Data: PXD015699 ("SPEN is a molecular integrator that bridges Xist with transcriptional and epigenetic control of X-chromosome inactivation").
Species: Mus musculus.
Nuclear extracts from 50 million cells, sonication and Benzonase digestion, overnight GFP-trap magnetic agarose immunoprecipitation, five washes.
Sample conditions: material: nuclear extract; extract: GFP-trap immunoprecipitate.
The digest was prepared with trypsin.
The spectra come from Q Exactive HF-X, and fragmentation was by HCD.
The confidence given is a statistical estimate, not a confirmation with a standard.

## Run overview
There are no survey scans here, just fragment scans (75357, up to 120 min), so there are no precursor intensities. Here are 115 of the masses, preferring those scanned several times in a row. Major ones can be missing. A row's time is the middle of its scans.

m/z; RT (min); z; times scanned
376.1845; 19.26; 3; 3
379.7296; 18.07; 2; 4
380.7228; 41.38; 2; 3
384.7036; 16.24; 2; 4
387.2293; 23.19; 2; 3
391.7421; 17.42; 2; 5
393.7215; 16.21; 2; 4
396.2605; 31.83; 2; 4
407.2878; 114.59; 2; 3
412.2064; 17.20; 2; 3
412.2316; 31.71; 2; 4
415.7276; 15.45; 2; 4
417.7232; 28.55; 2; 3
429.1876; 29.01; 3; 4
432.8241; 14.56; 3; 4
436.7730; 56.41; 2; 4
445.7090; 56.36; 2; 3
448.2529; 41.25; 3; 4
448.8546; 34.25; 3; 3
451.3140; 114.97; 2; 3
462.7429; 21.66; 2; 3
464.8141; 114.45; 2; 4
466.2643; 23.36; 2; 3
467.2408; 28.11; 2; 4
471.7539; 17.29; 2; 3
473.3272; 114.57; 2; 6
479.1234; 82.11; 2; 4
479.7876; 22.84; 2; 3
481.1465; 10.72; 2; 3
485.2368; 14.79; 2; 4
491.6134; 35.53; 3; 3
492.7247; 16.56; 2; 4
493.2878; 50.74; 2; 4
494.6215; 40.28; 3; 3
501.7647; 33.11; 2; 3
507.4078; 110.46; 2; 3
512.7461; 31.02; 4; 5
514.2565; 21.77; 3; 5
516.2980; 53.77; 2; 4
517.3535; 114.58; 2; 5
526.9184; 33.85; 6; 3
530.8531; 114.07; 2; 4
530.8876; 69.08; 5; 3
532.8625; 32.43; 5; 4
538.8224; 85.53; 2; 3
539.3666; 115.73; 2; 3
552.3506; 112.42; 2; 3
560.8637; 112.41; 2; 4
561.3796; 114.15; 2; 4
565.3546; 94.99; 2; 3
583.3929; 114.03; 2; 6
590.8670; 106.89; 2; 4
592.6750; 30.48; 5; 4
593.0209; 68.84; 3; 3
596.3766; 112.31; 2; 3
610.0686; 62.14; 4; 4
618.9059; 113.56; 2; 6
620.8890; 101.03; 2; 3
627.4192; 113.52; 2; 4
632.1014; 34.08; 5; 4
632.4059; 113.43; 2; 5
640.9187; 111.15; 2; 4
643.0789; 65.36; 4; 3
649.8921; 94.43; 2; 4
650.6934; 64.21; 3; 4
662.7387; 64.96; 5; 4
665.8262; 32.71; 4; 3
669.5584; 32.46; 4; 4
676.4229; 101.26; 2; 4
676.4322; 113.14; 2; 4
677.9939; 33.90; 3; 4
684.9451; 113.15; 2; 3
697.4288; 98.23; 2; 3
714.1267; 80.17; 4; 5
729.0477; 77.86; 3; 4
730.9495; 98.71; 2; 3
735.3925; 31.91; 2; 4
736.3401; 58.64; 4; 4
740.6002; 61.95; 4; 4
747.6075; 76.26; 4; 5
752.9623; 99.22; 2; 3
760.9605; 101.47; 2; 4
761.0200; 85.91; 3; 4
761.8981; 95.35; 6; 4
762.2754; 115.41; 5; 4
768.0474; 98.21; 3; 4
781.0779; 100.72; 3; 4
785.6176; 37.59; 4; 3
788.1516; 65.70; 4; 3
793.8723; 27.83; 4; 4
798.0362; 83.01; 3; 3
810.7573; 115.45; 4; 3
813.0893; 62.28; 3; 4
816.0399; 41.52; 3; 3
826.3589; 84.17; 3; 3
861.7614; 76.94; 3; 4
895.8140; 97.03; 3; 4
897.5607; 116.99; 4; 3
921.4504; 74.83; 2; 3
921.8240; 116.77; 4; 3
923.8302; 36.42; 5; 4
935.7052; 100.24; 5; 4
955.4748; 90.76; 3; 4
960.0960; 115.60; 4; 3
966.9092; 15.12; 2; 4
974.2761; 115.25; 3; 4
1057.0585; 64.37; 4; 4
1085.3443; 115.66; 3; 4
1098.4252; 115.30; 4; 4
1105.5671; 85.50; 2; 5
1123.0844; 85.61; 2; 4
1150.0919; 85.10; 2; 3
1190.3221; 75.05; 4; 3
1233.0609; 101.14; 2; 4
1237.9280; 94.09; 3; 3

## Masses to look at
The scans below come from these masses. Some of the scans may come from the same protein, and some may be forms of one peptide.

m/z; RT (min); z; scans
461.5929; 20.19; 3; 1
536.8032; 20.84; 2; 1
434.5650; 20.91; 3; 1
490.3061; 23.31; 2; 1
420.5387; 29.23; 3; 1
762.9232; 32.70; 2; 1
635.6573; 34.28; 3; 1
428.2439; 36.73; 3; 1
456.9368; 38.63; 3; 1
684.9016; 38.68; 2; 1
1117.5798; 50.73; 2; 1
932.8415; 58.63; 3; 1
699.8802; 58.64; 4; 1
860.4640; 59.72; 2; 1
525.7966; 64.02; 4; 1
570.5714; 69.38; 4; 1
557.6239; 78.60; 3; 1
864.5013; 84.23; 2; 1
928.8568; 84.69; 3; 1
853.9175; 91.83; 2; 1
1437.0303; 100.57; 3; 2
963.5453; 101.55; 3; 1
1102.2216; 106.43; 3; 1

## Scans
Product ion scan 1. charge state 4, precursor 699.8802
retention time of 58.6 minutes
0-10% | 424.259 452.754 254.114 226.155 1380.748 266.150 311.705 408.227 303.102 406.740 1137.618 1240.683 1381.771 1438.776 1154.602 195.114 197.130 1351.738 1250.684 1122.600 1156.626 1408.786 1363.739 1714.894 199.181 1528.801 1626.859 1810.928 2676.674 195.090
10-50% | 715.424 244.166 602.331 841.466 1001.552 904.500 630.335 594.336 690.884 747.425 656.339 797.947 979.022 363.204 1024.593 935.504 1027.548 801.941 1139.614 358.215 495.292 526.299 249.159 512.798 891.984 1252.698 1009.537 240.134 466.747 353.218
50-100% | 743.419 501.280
Candidate: FGRAPTLPSSTSTLQLDGLTRAPGQPK [99%]
Source protein: Mediator of RNA polymerase II transcription subunit 16 (Med16, Q6PGF3)
Peak assignments: b7 at 743.419, a7 at 715.424, y2 at 244.166, y16++ at 841.466, b6 at 630.335, y13++ at 690.884, y14++ at 747.425, y15++ at 797.947, y19++ at 979.022, b7-H2O++ at 363.204, y10 at 1024.593, y18++ at 935.504, y20++ at 1027.548, y11 at 1139.614, y5 at 526.299, y10++ at 512.798, y17++ at 891.984, y12 at 1252.698, y2-H2O at 226.155, y13 at 1380.748, y11-NH3 at 1122.600, y13-NH3 at 1363.739

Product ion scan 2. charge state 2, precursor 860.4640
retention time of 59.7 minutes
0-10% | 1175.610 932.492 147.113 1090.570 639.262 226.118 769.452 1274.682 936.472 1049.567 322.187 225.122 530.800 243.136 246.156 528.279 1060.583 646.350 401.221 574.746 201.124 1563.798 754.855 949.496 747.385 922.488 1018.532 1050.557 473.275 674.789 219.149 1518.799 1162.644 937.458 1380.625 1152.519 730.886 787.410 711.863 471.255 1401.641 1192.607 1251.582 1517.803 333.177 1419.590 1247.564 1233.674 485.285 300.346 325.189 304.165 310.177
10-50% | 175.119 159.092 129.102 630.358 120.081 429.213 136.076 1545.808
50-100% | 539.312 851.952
Candidate: (+42.01)-SLWVDKYRPSSLAR [99%]
Source protein: Replication factor C subunit 3 (Rfc3, Q8R323)
Peak assignments: y9++ at 539.312, p-NH3++ at 851.952, y1 at 175.119, W immonium at 159.092, y6 at 630.358, b3 at 429.213, Y immonium at 136.076, b13 at 1545.808, y10-NH3 at 1175.610, y8-NH3 at 932.492, b8 at 1090.570, y11-NH3 at 1274.682, b2-H2O at 225.122, y9-NH3++ at 530.800, b2 at 243.136, y2 at 246.156, b4 at 528.279, y9-NH3 at 1060.583, a3 at 401.221, int. SL at 201.124, a13 iso1 at 1518.799, y12-NH3++ at 730.886, a13 at 1517.803

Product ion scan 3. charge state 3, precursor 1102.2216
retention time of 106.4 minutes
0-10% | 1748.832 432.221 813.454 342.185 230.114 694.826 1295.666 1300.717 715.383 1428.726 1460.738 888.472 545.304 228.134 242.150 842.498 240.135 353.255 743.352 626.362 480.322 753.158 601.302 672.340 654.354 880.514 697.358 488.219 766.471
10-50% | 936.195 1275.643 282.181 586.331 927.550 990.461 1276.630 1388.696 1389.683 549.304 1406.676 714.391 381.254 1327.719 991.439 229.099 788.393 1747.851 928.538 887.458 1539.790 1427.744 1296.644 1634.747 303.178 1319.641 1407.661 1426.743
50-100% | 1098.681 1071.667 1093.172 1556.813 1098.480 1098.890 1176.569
Candidate: IGEGMLADFVSQASPMIPAIVVSCVNEIEQR isolated at M+1 [99%]
Source protein: Rac GTPase-activating protein 1 (Racgap1, Q9WVM1)
Peak assignments: y14 at 1556.813, y10 at 1176.569, y11 at 1275.643, int. IPA at 282.181, y8 at 990.461, b14 at 1406.676, int. PAIV at 381.254, y6 at 788.393, b17 at 1747.851, y7 at 887.458, y14-NH3 at 1539.790, b16 at 1634.747, y2 at 303.178, b13 at 1319.641, y3 at 432.221, int. PMI at 342.185, y4 at 545.304, int. PAIVV at 480.322, b6 at 601.302, b7 at 672.340, b5 at 488.219

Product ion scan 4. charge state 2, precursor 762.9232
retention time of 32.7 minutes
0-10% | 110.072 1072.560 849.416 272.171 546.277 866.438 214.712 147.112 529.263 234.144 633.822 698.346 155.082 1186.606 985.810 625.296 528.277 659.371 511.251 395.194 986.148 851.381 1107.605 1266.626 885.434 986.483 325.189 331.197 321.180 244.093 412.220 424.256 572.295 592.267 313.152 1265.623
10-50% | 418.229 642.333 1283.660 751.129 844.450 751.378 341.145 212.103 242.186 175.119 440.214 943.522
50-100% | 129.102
Candidate: LKPNEVANIQPSSK [99%]
Source protein: PAX-interacting protein 1 (Paxip1, Q6NZQ4)
Peak assignments: y1-H2O at 129.102, y4 at 418.229, y12++ at 642.333, y12 at 1283.660, y8 at 844.450, int. PNE at 341.145, int. PN at 212.103, b2 at 242.186, int. PNEV at 440.214, y9 at 943.522, y10 at 1072.560, y1 at 147.112, y5-NH3 at 529.263, y2 at 234.144, y12-NH3++ at 633.822, y11 at 1186.606, int. PNEVAN at 625.296, y5-H2O at 528.277, y6 at 659.371, int. PNEVA at 511.251, b10 at 1107.605, y12-NH3 at 1266.626, y3 at 321.180, int. NE at 244.093, int. QPS at 313.152

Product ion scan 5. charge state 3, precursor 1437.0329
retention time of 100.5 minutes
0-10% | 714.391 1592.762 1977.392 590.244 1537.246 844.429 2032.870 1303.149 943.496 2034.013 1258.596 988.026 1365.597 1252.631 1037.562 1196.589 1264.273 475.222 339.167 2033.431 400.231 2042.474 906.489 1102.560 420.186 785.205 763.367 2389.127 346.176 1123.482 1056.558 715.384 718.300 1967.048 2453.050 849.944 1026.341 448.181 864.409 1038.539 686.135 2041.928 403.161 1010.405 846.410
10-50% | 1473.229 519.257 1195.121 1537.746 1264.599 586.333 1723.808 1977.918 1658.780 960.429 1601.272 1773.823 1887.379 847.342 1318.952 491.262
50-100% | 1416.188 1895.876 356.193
Candidate: VQQYPFTEDQEIPETDWEVYLRETANAIVSQQTPQR [99%]
Source protein: Replication factor C subunit 3 (Rfc3, Q8R323)
Peak assignments: y24++ at 1416.188, y32++ at 1895.876, b3 at 356.193, b4 at 519.257, y20++ at 1195.121, y26++ iso1 at 1537.746, y28++ at 1658.780, y27++ at 1601.272, y30++ at 1773.823, y32-NH3++ at 1887.379, a4 at 491.262, y27-NH3++ at 1592.762, int. PFTED at 590.244, y26++ at 1537.246, y7 at 844.429, y22++ at 1303.149, y8 at 943.496, y17++ at 988.026, b11 at 1365.597, y21++ at 1252.631, y18++ at 1037.562, b3-NH3 at 339.167, y3 at 400.231, y16++ at 906.489, int. QQY at 420.186, b6 at 763.367, int. PFT at 346.176, int. PFTEDQ at 718.300, y15++ at 849.944, b7 at 864.409, int. TDW at 403.161, b7-H2O at 846.410

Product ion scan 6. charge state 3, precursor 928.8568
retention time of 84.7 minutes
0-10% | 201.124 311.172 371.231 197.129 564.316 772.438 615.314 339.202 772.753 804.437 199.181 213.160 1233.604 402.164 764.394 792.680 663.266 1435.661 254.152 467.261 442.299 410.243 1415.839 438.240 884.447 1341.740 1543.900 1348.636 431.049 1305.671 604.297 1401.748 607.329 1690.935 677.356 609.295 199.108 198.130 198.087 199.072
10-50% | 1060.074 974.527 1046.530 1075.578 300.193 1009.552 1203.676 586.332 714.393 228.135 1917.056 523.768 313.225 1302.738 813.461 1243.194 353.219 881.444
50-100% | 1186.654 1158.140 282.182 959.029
Candidate: VSLLGPVTTPEFQLVKTPLSSSLSQR [99%]
Source protein: Rac GTPase-activating protein 1 (Racgap1, Q9WVM1)
Peak assignments: y22++ at 1186.654, y21++ at 1158.140, b3-H2O at 282.182, y17++ at 959.029, y19++ at 1060.074, y9 at 974.527, y10 at 1075.578, b3 at 300.193, y18++ at 1009.552, y11 at 1203.676, y17 at 1917.056, y12 at 1302.738, y23++ at 1243.194, int. SL at 201.124, int. SLLG at 371.231, int. PV at 197.129, y14++ at 772.438, int. PEFQL at 615.314, int. LV at 213.160, y7 at 764.394, int. GPV at 254.152, y13 at 1415.839, y14 at 1543.900, y15 at 1690.935, y6 at 677.356, int. TP at 199.108, int. PV iso1 at 198.130

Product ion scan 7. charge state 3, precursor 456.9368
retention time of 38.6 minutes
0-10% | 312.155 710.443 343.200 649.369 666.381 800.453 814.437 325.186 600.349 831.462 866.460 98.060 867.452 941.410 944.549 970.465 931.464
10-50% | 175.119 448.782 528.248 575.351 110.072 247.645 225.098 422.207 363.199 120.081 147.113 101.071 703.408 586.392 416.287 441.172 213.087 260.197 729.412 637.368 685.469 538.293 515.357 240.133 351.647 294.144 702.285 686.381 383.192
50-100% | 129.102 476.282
Candidate: QKPALQQVLSTR [99%]
Source protein: Mediator of RNA polymerase II transcription subunit 16 (Med16, Q6PGF3)
Peak assignments: y4 at 476.282, y1 at 175.119, y5 at 575.351, y3 at 363.199, b2-H2O++ at 120.081, a1 at 101.071, y6 at 703.408, int. PALQQV at 637.368, b2-NH3 at 240.133, y6-NH3 at 686.381, y6-H2O++ at 343.200, b6-NH3 at 649.369, y7-NH3 at 814.437, b6-NH3++ at 325.186, y7 at 831.462, y8 at 944.549

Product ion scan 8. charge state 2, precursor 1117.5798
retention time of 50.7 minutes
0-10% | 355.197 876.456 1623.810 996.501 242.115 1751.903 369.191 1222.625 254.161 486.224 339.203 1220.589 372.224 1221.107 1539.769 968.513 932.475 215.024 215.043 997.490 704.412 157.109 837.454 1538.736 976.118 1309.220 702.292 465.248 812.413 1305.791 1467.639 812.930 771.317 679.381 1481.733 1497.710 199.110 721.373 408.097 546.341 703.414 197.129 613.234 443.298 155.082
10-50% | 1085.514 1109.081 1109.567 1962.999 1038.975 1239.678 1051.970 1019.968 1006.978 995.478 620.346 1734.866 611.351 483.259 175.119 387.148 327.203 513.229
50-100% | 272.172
Candidate: SGPLQPVNSDSALNSRPLEPR [99%]
Source protein: Rac GTPase-activating protein 1 (Racgap1, Q9WVM1)
Peak assignments: y2 at 272.172, p-NH3++ at 1109.081, b19 at 1962.999, y11 at 1239.678, b10 at 995.478, y11++ at 620.346, y16-NH3 at 1734.866, y5 at 611.351, b5 at 483.259, y1 at 175.119, a4 at 327.203, int. PVNSD at 513.229, b4 at 355.197, y16++ at 876.456, b16 at 1623.810, b3 at 242.115, y16 at 1751.903, y2-H2O at 254.161, int. PLQ at 339.203, y8 at 968.513, y1-H2O at 157.109, y7-NH3 at 837.454, y14-NH3 at 1538.736, b5-H2O at 465.248, b16++ at 812.413, b7 at 679.381, y13++ at 721.373, int. PV at 197.129, int. GP at 155.082

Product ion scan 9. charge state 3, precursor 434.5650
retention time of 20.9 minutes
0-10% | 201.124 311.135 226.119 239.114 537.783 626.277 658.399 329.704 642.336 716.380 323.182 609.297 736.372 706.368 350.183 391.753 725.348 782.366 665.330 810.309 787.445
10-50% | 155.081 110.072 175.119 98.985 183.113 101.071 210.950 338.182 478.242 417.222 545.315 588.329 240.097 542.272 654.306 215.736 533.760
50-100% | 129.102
Candidate: QVESAELKNQR [99%]
Source protein: Mitotic spindle assembly checkpoint protein MAD1 (Mad1l1, Q9WTX8)
Peak assignments: y1 at 175.119, a1 at 101.071, y3 at 417.222, y4 at 545.315, y9++ at 537.783, b6-H2O at 626.277, y5 at 658.399, y5++ at 329.704, y6 at 787.445

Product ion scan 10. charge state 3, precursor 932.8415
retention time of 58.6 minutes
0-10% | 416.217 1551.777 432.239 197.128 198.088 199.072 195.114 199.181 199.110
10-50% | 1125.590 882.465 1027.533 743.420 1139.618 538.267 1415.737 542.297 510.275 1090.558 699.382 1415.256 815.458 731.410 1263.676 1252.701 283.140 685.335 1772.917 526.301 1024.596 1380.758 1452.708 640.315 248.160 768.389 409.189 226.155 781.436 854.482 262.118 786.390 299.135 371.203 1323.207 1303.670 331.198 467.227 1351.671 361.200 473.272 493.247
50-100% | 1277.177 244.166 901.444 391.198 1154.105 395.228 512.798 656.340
Same neutral mass as scan 1, in a different charge state and at about the same time. Recurring here: that scan's b7, y2, y5, y10, y10++, y11, y12 and y13.
Candidate: FGRAPTLPSSTSTLQLDGLTRAPGQPK [90%]
Source protein: Mediator of RNA polymerase II transcription subunit 16 (Med16, Q6PGF3)
Peak assignments: b25++ at 1277.177, y2 at 244.166, y10++ at 512.798, b7 at 743.420, y11 at 1139.618, y12 at 1252.701, int. PGQ at 283.140, b17 at 1772.917, y5 at 526.301, y10 at 1024.596, y13 at 1380.758, y2-H2O at 226.155, y8 at 854.482, b13 at 1303.670, b3 at 361.200, b4 at 432.239

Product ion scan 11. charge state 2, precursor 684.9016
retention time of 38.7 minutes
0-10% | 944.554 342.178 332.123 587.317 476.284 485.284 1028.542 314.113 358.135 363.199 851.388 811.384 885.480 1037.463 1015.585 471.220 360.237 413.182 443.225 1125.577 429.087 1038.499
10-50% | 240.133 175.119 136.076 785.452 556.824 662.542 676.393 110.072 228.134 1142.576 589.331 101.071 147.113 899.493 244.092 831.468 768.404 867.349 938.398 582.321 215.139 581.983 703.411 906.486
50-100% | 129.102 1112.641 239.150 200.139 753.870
Same neutral mass as scan 7, at another charge and at about the same time. The peaks in common include that scan's y1, y3, y4, y6, y7 and y8.
Candidate: QKPALQQVLSTR [99%]
Source protein: Mediator of RNA polymerase II transcription subunit 16 (Med16, Q6PGF3)
Peak assignments: y10 at 1112.641, b2-H2O at 239.150, b2-NH3 at 240.133, y1 at 175.119, y10++ at 556.824, p-NH3++ at 676.393, b11-NH3++ at 589.331, a1 at 101.071, y7 at 831.468, y6 at 703.411, y8 at 944.554, y4 at 476.284, y3 at 363.199, y9 at 1015.585

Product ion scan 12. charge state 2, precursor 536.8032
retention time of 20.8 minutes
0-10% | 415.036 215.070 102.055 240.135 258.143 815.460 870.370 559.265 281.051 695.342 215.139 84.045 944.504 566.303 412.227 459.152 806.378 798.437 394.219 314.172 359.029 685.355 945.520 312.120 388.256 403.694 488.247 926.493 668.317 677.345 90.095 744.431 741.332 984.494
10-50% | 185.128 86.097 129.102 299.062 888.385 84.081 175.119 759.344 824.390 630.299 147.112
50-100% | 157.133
Candidate: KEAEQVLQK [99%]
Source protein: Non-structural maintenance of chromosomes element 1 homolog (Nsmce1, Q9D720)
Peak assignments: L/I immonium at 86.097, y1-H2O at 129.102, K-NH3 immonium at 84.081, y1 at 147.112, E immonium at 102.055, b2-H2O at 240.135, b2 at 258.143, y7 at 815.460, E-H2O immonium at 84.045, y8 at 944.504, b7 at 798.437, b6 at 685.355, y3 at 388.256, b8 at 926.493, b6-NH3 at 668.317, y6 at 744.431

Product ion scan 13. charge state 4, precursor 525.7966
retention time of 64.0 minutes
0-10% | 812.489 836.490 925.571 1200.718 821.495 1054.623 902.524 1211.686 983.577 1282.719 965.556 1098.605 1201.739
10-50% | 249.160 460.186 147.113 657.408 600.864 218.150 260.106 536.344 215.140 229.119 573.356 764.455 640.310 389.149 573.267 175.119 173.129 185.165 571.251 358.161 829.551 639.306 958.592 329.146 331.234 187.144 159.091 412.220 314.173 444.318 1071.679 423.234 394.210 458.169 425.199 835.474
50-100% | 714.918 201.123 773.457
Candidate: MQEALVDLELEKEKLLAK [99%]
Source protein: Mitotic spindle assembly checkpoint protein MAD1 (Mad1l1, Q9WTX8)
Peak assignments: y12++ at 714.918, y2-NH3 at 201.123, b4 at 460.186, y1 at 147.113, y11++ at 657.408, y10++ at 600.864, y2 at 218.150, b2 at 260.106, y9++ at 536.344, int. DL at 229.119, y13++ at 764.455, b3 at 389.149, b5 at 573.267, int. DLE at 358.161, y7 at 829.551, y8 at 958.592, int. QEA at 329.146, y3 at 331.234, int. EAL at 314.173, y4 at 444.318, y9 at 1071.679, y14-NH3++ at 812.489, y10 at 1200.718

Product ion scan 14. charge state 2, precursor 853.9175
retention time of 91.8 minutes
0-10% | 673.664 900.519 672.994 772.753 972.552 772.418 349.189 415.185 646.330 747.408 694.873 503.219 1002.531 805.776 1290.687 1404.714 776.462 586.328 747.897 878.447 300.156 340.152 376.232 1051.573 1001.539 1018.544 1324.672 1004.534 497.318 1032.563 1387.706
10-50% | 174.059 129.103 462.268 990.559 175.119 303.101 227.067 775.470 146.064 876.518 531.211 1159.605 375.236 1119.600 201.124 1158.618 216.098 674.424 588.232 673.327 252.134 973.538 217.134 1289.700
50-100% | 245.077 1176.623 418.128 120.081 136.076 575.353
Candidate: (+42.01)-MEDLGENTTVLSSLR [99%]
Source protein: Mitotic spindle assembly checkpoint protein MAD1 (Mad1l1, Q9WTX8)
Peak assignments: int. ED at 245.077, y11 at 1176.623, b3 at 418.128, y5 at 575.353, b1 at 174.059, y4 at 462.268, y9 at 990.559, y1 at 175.119, b2 at 303.101, int. ED-H2O at 227.067, y7 at 775.470, a1 at 146.064, y8 at 876.518, b4 at 531.211, y11-NH3 at 1159.605, y3 at 375.236, y10 at 1119.600, int. TV at 201.124, y11-H2O at 1158.618, int. NT at 216.098, y6 at 674.424, b5 at 588.232, y9-NH3 at 973.538, y12 at 1289.700, y9-H2O at 972.552, int. EDLG at 415.185, a4 at 503.219, int. LGE at 300.156, y13-NH3 at 1387.706

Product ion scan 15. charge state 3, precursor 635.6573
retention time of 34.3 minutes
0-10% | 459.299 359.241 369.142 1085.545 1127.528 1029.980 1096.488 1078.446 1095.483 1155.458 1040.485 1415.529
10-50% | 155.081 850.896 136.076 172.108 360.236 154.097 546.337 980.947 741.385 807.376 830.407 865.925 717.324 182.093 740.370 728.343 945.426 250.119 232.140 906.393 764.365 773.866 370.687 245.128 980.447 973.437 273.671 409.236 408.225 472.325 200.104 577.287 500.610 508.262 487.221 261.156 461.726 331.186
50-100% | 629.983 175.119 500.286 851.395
Candidate: NYEREVDRNQELLAR [90%]
Source protein: Mitotic spindle assembly checkpoint protein MAD1 (Mad1l1, Q9WTX8)
Peak assignments: p-NH3+++ at 629.983, y1 at 175.119, y8++ at 500.286, Y immonium at 136.076, b13++ at 830.407, b14++ at 865.925, b11++ at 717.324, a2 at 250.119, b7 at 906.393, b12++ at 773.866, y4 at 472.325, y3 at 359.241

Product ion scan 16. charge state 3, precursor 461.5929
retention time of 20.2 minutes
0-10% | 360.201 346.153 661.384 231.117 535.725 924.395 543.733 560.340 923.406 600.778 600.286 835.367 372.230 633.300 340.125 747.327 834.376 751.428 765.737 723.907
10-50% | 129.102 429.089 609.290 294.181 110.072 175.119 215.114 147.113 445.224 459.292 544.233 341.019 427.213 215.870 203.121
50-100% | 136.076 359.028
Candidate: IEHQTITTPSKK [90%]
Source protein: Replication factor C subunit 3 (Rfc3, Q8R323)
Peak assignments: y1-H2O at 129.102, H immonium at 110.072, y1 at 147.113, y4 at 459.292, y6 at 661.384, y5 at 560.340

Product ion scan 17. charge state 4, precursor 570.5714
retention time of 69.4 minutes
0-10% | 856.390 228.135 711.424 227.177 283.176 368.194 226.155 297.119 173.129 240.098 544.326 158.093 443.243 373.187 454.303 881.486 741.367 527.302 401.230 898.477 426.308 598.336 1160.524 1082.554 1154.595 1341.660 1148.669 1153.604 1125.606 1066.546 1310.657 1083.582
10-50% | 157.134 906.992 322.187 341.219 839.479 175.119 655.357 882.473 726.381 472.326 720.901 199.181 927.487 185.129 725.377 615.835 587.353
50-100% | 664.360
Candidate: ALGPKPFQLPFRPQDDLLAR [99%]
Source protein: Histone-lysine N-methyltransferase 2C (Kmt2c, Q8BRH4)
Peak assignments: y11++ at 664.360, a2 at 157.134, y15++ at 906.992, b8 at 839.479, y1 at 175.119, y11-H2O++ at 655.357, y4 at 472.326, y12++ at 720.901, int. LL-CO at 199.181, y8 at 927.487, b2 at 185.129, y10++ at 615.835, y5 at 587.353, b7 at 711.424, int. LL at 227.177, int. GPK at 283.176, int. PK at 226.155, y1-NH3 at 158.093, y11+++ at 443.243, int. PFQ at 373.187, int. PFRPQD at 741.367, int. PFR at 401.230, y15-NH3++ at 898.477, int. PKPFQ at 598.336, y9 at 1083.582

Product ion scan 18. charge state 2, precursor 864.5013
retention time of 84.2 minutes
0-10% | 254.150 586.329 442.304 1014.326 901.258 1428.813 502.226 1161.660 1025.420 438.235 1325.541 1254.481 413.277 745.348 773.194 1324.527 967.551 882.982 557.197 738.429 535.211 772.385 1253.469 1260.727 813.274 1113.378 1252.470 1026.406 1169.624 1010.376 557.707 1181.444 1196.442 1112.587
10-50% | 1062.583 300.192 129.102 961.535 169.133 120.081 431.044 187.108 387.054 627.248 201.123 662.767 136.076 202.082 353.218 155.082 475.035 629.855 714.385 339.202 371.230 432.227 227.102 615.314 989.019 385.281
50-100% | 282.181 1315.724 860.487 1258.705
Compared with scan 6, the neutral mass is about 1056.56 Da lighter. Shared peaks include that scan's b3. Moved by the same mass, divided by the ion's charge: that scan's y17 to 860.487 (y7 here), y21++ to 629.855 (y11++ here).
Candidate: VSLLGPVTTPEFQLVK [99%]
Source protein: Rac GTPase-activating protein 1 (Racgap1, Q9WVM1)
Peak assignments: b3-H2O at 282.181, y12 at 1315.724, y7 at 860.487, y11 at 1258.705, y9 at 1062.583, b3 at 300.192, y1-H2O at 129.102, y8 at 961.535, F immonium at 120.081, b2 at 187.108, int. SL at 201.123, int. GP at 155.082, y11++ at 629.855, int. PEFQLV at 714.385, int. SLLG at 371.230, int. PE at 227.102, int. PEFQL at 615.314, a4 at 385.281, int. GPV at 254.150, y13 at 1428.813, int. PEFQ at 502.226, y10 at 1161.660, b4 at 413.277

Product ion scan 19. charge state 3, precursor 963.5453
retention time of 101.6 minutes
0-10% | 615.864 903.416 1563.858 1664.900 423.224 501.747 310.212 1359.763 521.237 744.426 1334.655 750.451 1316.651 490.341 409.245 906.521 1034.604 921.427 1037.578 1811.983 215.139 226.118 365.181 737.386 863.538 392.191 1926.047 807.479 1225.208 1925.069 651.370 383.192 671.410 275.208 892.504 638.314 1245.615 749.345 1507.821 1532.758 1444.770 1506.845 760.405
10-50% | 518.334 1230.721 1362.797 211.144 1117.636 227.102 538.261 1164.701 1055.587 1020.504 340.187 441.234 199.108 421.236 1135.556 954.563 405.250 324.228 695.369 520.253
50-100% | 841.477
Candidate: LTPELTPLVLFTGFEPVQVQQYIKK [99%]
Source protein: PAX-interacting protein 1 (Paxip1, Q6NZQ4)
Peak assignments: y10 at 1230.721, y19++ at 1117.636, int. PEL at 340.187, b4 at 441.234, int. YIK at 405.250, y10++ at 615.864, y13 at 1563.858, y14 at 1664.900, b4-H2O at 423.224, int. PLV at 310.212, y11 at 1359.763, y8 at 1034.604, y15 at 1811.983, b2 at 215.139, y6 at 807.479, y16 at 1925.069, int. PELTPL at 651.370, int. PLVLFT at 671.410, y2 at 275.208, y12 at 1506.845

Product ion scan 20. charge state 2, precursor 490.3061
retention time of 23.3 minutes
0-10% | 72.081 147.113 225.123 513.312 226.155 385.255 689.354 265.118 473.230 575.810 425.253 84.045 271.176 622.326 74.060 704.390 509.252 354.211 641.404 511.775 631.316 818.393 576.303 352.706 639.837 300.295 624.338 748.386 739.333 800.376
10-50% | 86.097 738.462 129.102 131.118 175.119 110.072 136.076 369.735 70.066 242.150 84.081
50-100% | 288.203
Candidate: LQPKQPLR [99%]
Source protein: Mediator of RNA polymerase II transcription subunit 16 (Med16, Q6PGF3)
Peak assignments: y2 at 288.203, L/I immonium at 86.097, y6 at 738.462, y1 at 175.119, y6++ at 369.735, P immonium at 70.066, b2 at 242.150, K-NH3 immonium at 84.081, b2-NH3 at 225.123, y4 at 513.312, int. PK at 226.155, y3 at 385.255, y7-NH3++ at 425.253, Q-NH3 immonium at 84.045, y2-NH3 at 271.176, int. QPK at 354.211, y5 at 641.404

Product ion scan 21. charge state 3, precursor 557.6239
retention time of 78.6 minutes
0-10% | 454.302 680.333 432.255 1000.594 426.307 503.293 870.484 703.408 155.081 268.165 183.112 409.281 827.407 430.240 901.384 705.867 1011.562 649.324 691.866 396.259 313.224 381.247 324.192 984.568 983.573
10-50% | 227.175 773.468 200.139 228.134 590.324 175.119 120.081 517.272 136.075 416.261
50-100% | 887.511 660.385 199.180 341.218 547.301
Candidate: LSLQTMAVFYSSAPR [90%]
Source protein: Mediator of RNA polymerase II transcription subunit 16 (Med16, Q6PGF3)
Peak assignments: y1 at 175.119, F immonium at 120.081, y5 at 517.272, Y immonium at 136.075, y6 at 680.333, b2-H2O at 183.112, y7 at 827.407, y4 at 430.240
Likely co-fragmented peptide: LLNILMQLR/2 at m/z 557.34, with b2 at 227.175, b3 at 341.218, y3 at 416.261, b4 at 454.302, y4 at 547.301, y5 at 660.385, y6 at 773.468, y7 at 887.511, y8 at 1000.594

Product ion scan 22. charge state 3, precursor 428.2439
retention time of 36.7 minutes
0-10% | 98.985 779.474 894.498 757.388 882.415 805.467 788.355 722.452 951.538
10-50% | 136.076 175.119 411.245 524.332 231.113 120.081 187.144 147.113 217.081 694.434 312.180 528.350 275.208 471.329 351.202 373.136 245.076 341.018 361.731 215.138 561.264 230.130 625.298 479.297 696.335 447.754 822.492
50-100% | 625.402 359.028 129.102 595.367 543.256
Candidate: QFIDGPPGPVKK [99%]
Source protein: Rac GTPase-activating protein 1 (Racgap1, Q9WVM1)
Peak assignments: y6 at 625.402, y1-H2O at 129.102, b5-H2O at 543.256, F immonium at 120.081, y1 at 147.113, y5 at 528.350, y2 at 275.208, y4 at 471.329, int. PGPV at 351.202, y7++ at 361.731, b5 at 561.264, int. PGPVK at 479.297, y9++ at 447.754, y8 at 779.474, y9 at 894.498, y7 at 722.452
Likely co-fragmented peptide: LTDEQVALVHR/3 at m/z 427.57, with y1 at 175.119, b2 at 215.138, y2 at 312.180, y3 at 411.245, y4 at 524.332, y5 at 595.367, y6 at 694.434, y7 at 822.492, y8 at 951.538

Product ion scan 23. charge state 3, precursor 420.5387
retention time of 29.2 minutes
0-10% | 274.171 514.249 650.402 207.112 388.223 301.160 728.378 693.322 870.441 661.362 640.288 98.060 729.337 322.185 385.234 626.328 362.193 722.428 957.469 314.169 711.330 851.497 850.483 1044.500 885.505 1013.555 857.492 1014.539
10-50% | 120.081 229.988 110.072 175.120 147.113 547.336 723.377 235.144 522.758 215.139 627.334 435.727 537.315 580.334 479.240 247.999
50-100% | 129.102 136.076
Candidate: SGASSFGEKFSR [99%]
Source protein: Mediator of RNA polymerase II transcription subunit 16 (Med16, Q6PGF3)
Peak assignments: F immonium at 120.081, y1 at 175.120, y6 at 723.377, y9++ at 522.758, y7++ at 435.727, y4 at 537.315, y8++ at 479.240, y9-NH3++ at 514.249, y7 at 870.441, y6++ at 362.193, y8 at 957.469, y9 at 1044.500

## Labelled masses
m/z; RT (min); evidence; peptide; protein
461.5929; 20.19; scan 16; IEHQTITTPSKK; Rfc3
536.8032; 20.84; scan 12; KEAEQVLQK; Nsmce1
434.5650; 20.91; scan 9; QVESAELKNQR; Mad1l1
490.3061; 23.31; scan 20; LQPKQPLR; Med16
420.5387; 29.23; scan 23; SGASSFGEKFSR; Med16
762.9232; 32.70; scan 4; LKPNEVANIQPSSK; Paxip1
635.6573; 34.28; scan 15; NYEREVDRNQELLAR; Mad1l1
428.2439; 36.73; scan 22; QFIDGPPGPVKK; Racgap1
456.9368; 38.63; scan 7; QKPALQQVLSTR; Med16
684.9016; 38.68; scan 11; QKPALQQVLSTR; Med16
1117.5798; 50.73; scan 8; SGPLQPVNSDSALNSRPLEPR; Racgap1
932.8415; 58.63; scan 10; FGRAPTLPSSTSTLQLDGLTRAPGQPK; Med16
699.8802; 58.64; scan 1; FGRAPTLPSSTSTLQLDGLTRAPGQPK; Med16
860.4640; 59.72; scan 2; (+42.01)-SLWVDKYRPSSLAR; Rfc3
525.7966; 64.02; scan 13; MQEALVDLELEKEKLLAK; Mad1l1
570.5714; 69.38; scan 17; ALGPKPFQLPFRPQDDLLAR; Kmt2c
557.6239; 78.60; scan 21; LSLQTMAVFYSSAPR; Med16
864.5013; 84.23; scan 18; VSLLGPVTTPEFQLVK; Racgap1
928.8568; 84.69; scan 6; VSLLGPVTTPEFQLVKTPLSSSLSQR; Racgap1
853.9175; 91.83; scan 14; (+42.01)-MEDLGENTTVLSSLR; Mad1l1
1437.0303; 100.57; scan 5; VQQYPFTEDQEIPETDWEVYLRETANAIVSQQTPQR; Rfc3
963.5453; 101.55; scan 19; LTPELTPLVLFTGFEPVQVQQYIKK; Paxip1
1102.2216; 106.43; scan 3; IGEGMLADFVSQASPMIPAIVVSCVNEIEQR isolated at M+1; Racgap1

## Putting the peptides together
- Scans 1, 7, 10, 11, 20, 21 and 23: 5 peptides of Mediator of RNA polymerase II transcription subunit 16 (Med16, Q6PGF3). These scans cover residues 138-149, 385-399, 501-512, 729-736 and 739-765 of its 828 residues.
- Scans 2, 5 and 16: 3 peptides of Replication factor C subunit 3 (Rfc3, Q8R323). These scans cover residues 2-15, 69-80 and 235-270 of its 356 residues.
- Scans 3, 6, 8, 18 and 22: 5 peptides of Rac GTPase-activating protein 1 (Racgap1, Q9WVM1). These scans cover residues 190-201, 250-270, 347-377 and 569-594 of its 628 residues.
- Scans 4 and 19: 2 peptides of PAX-interacting protein 1 (Paxip1, Q6NZQ4). These scans cover residues 821-834 and 848-872 of its 1056 residues.
- Scans 9, 13, 14 and 15: 4 peptides of Mitotic spindle assembly checkpoint protein MAD1 (Mad1l1, Q9WTX8). These scans cover residues 1-15, 95-109, 296-313 and 606-616 of its 717 residues.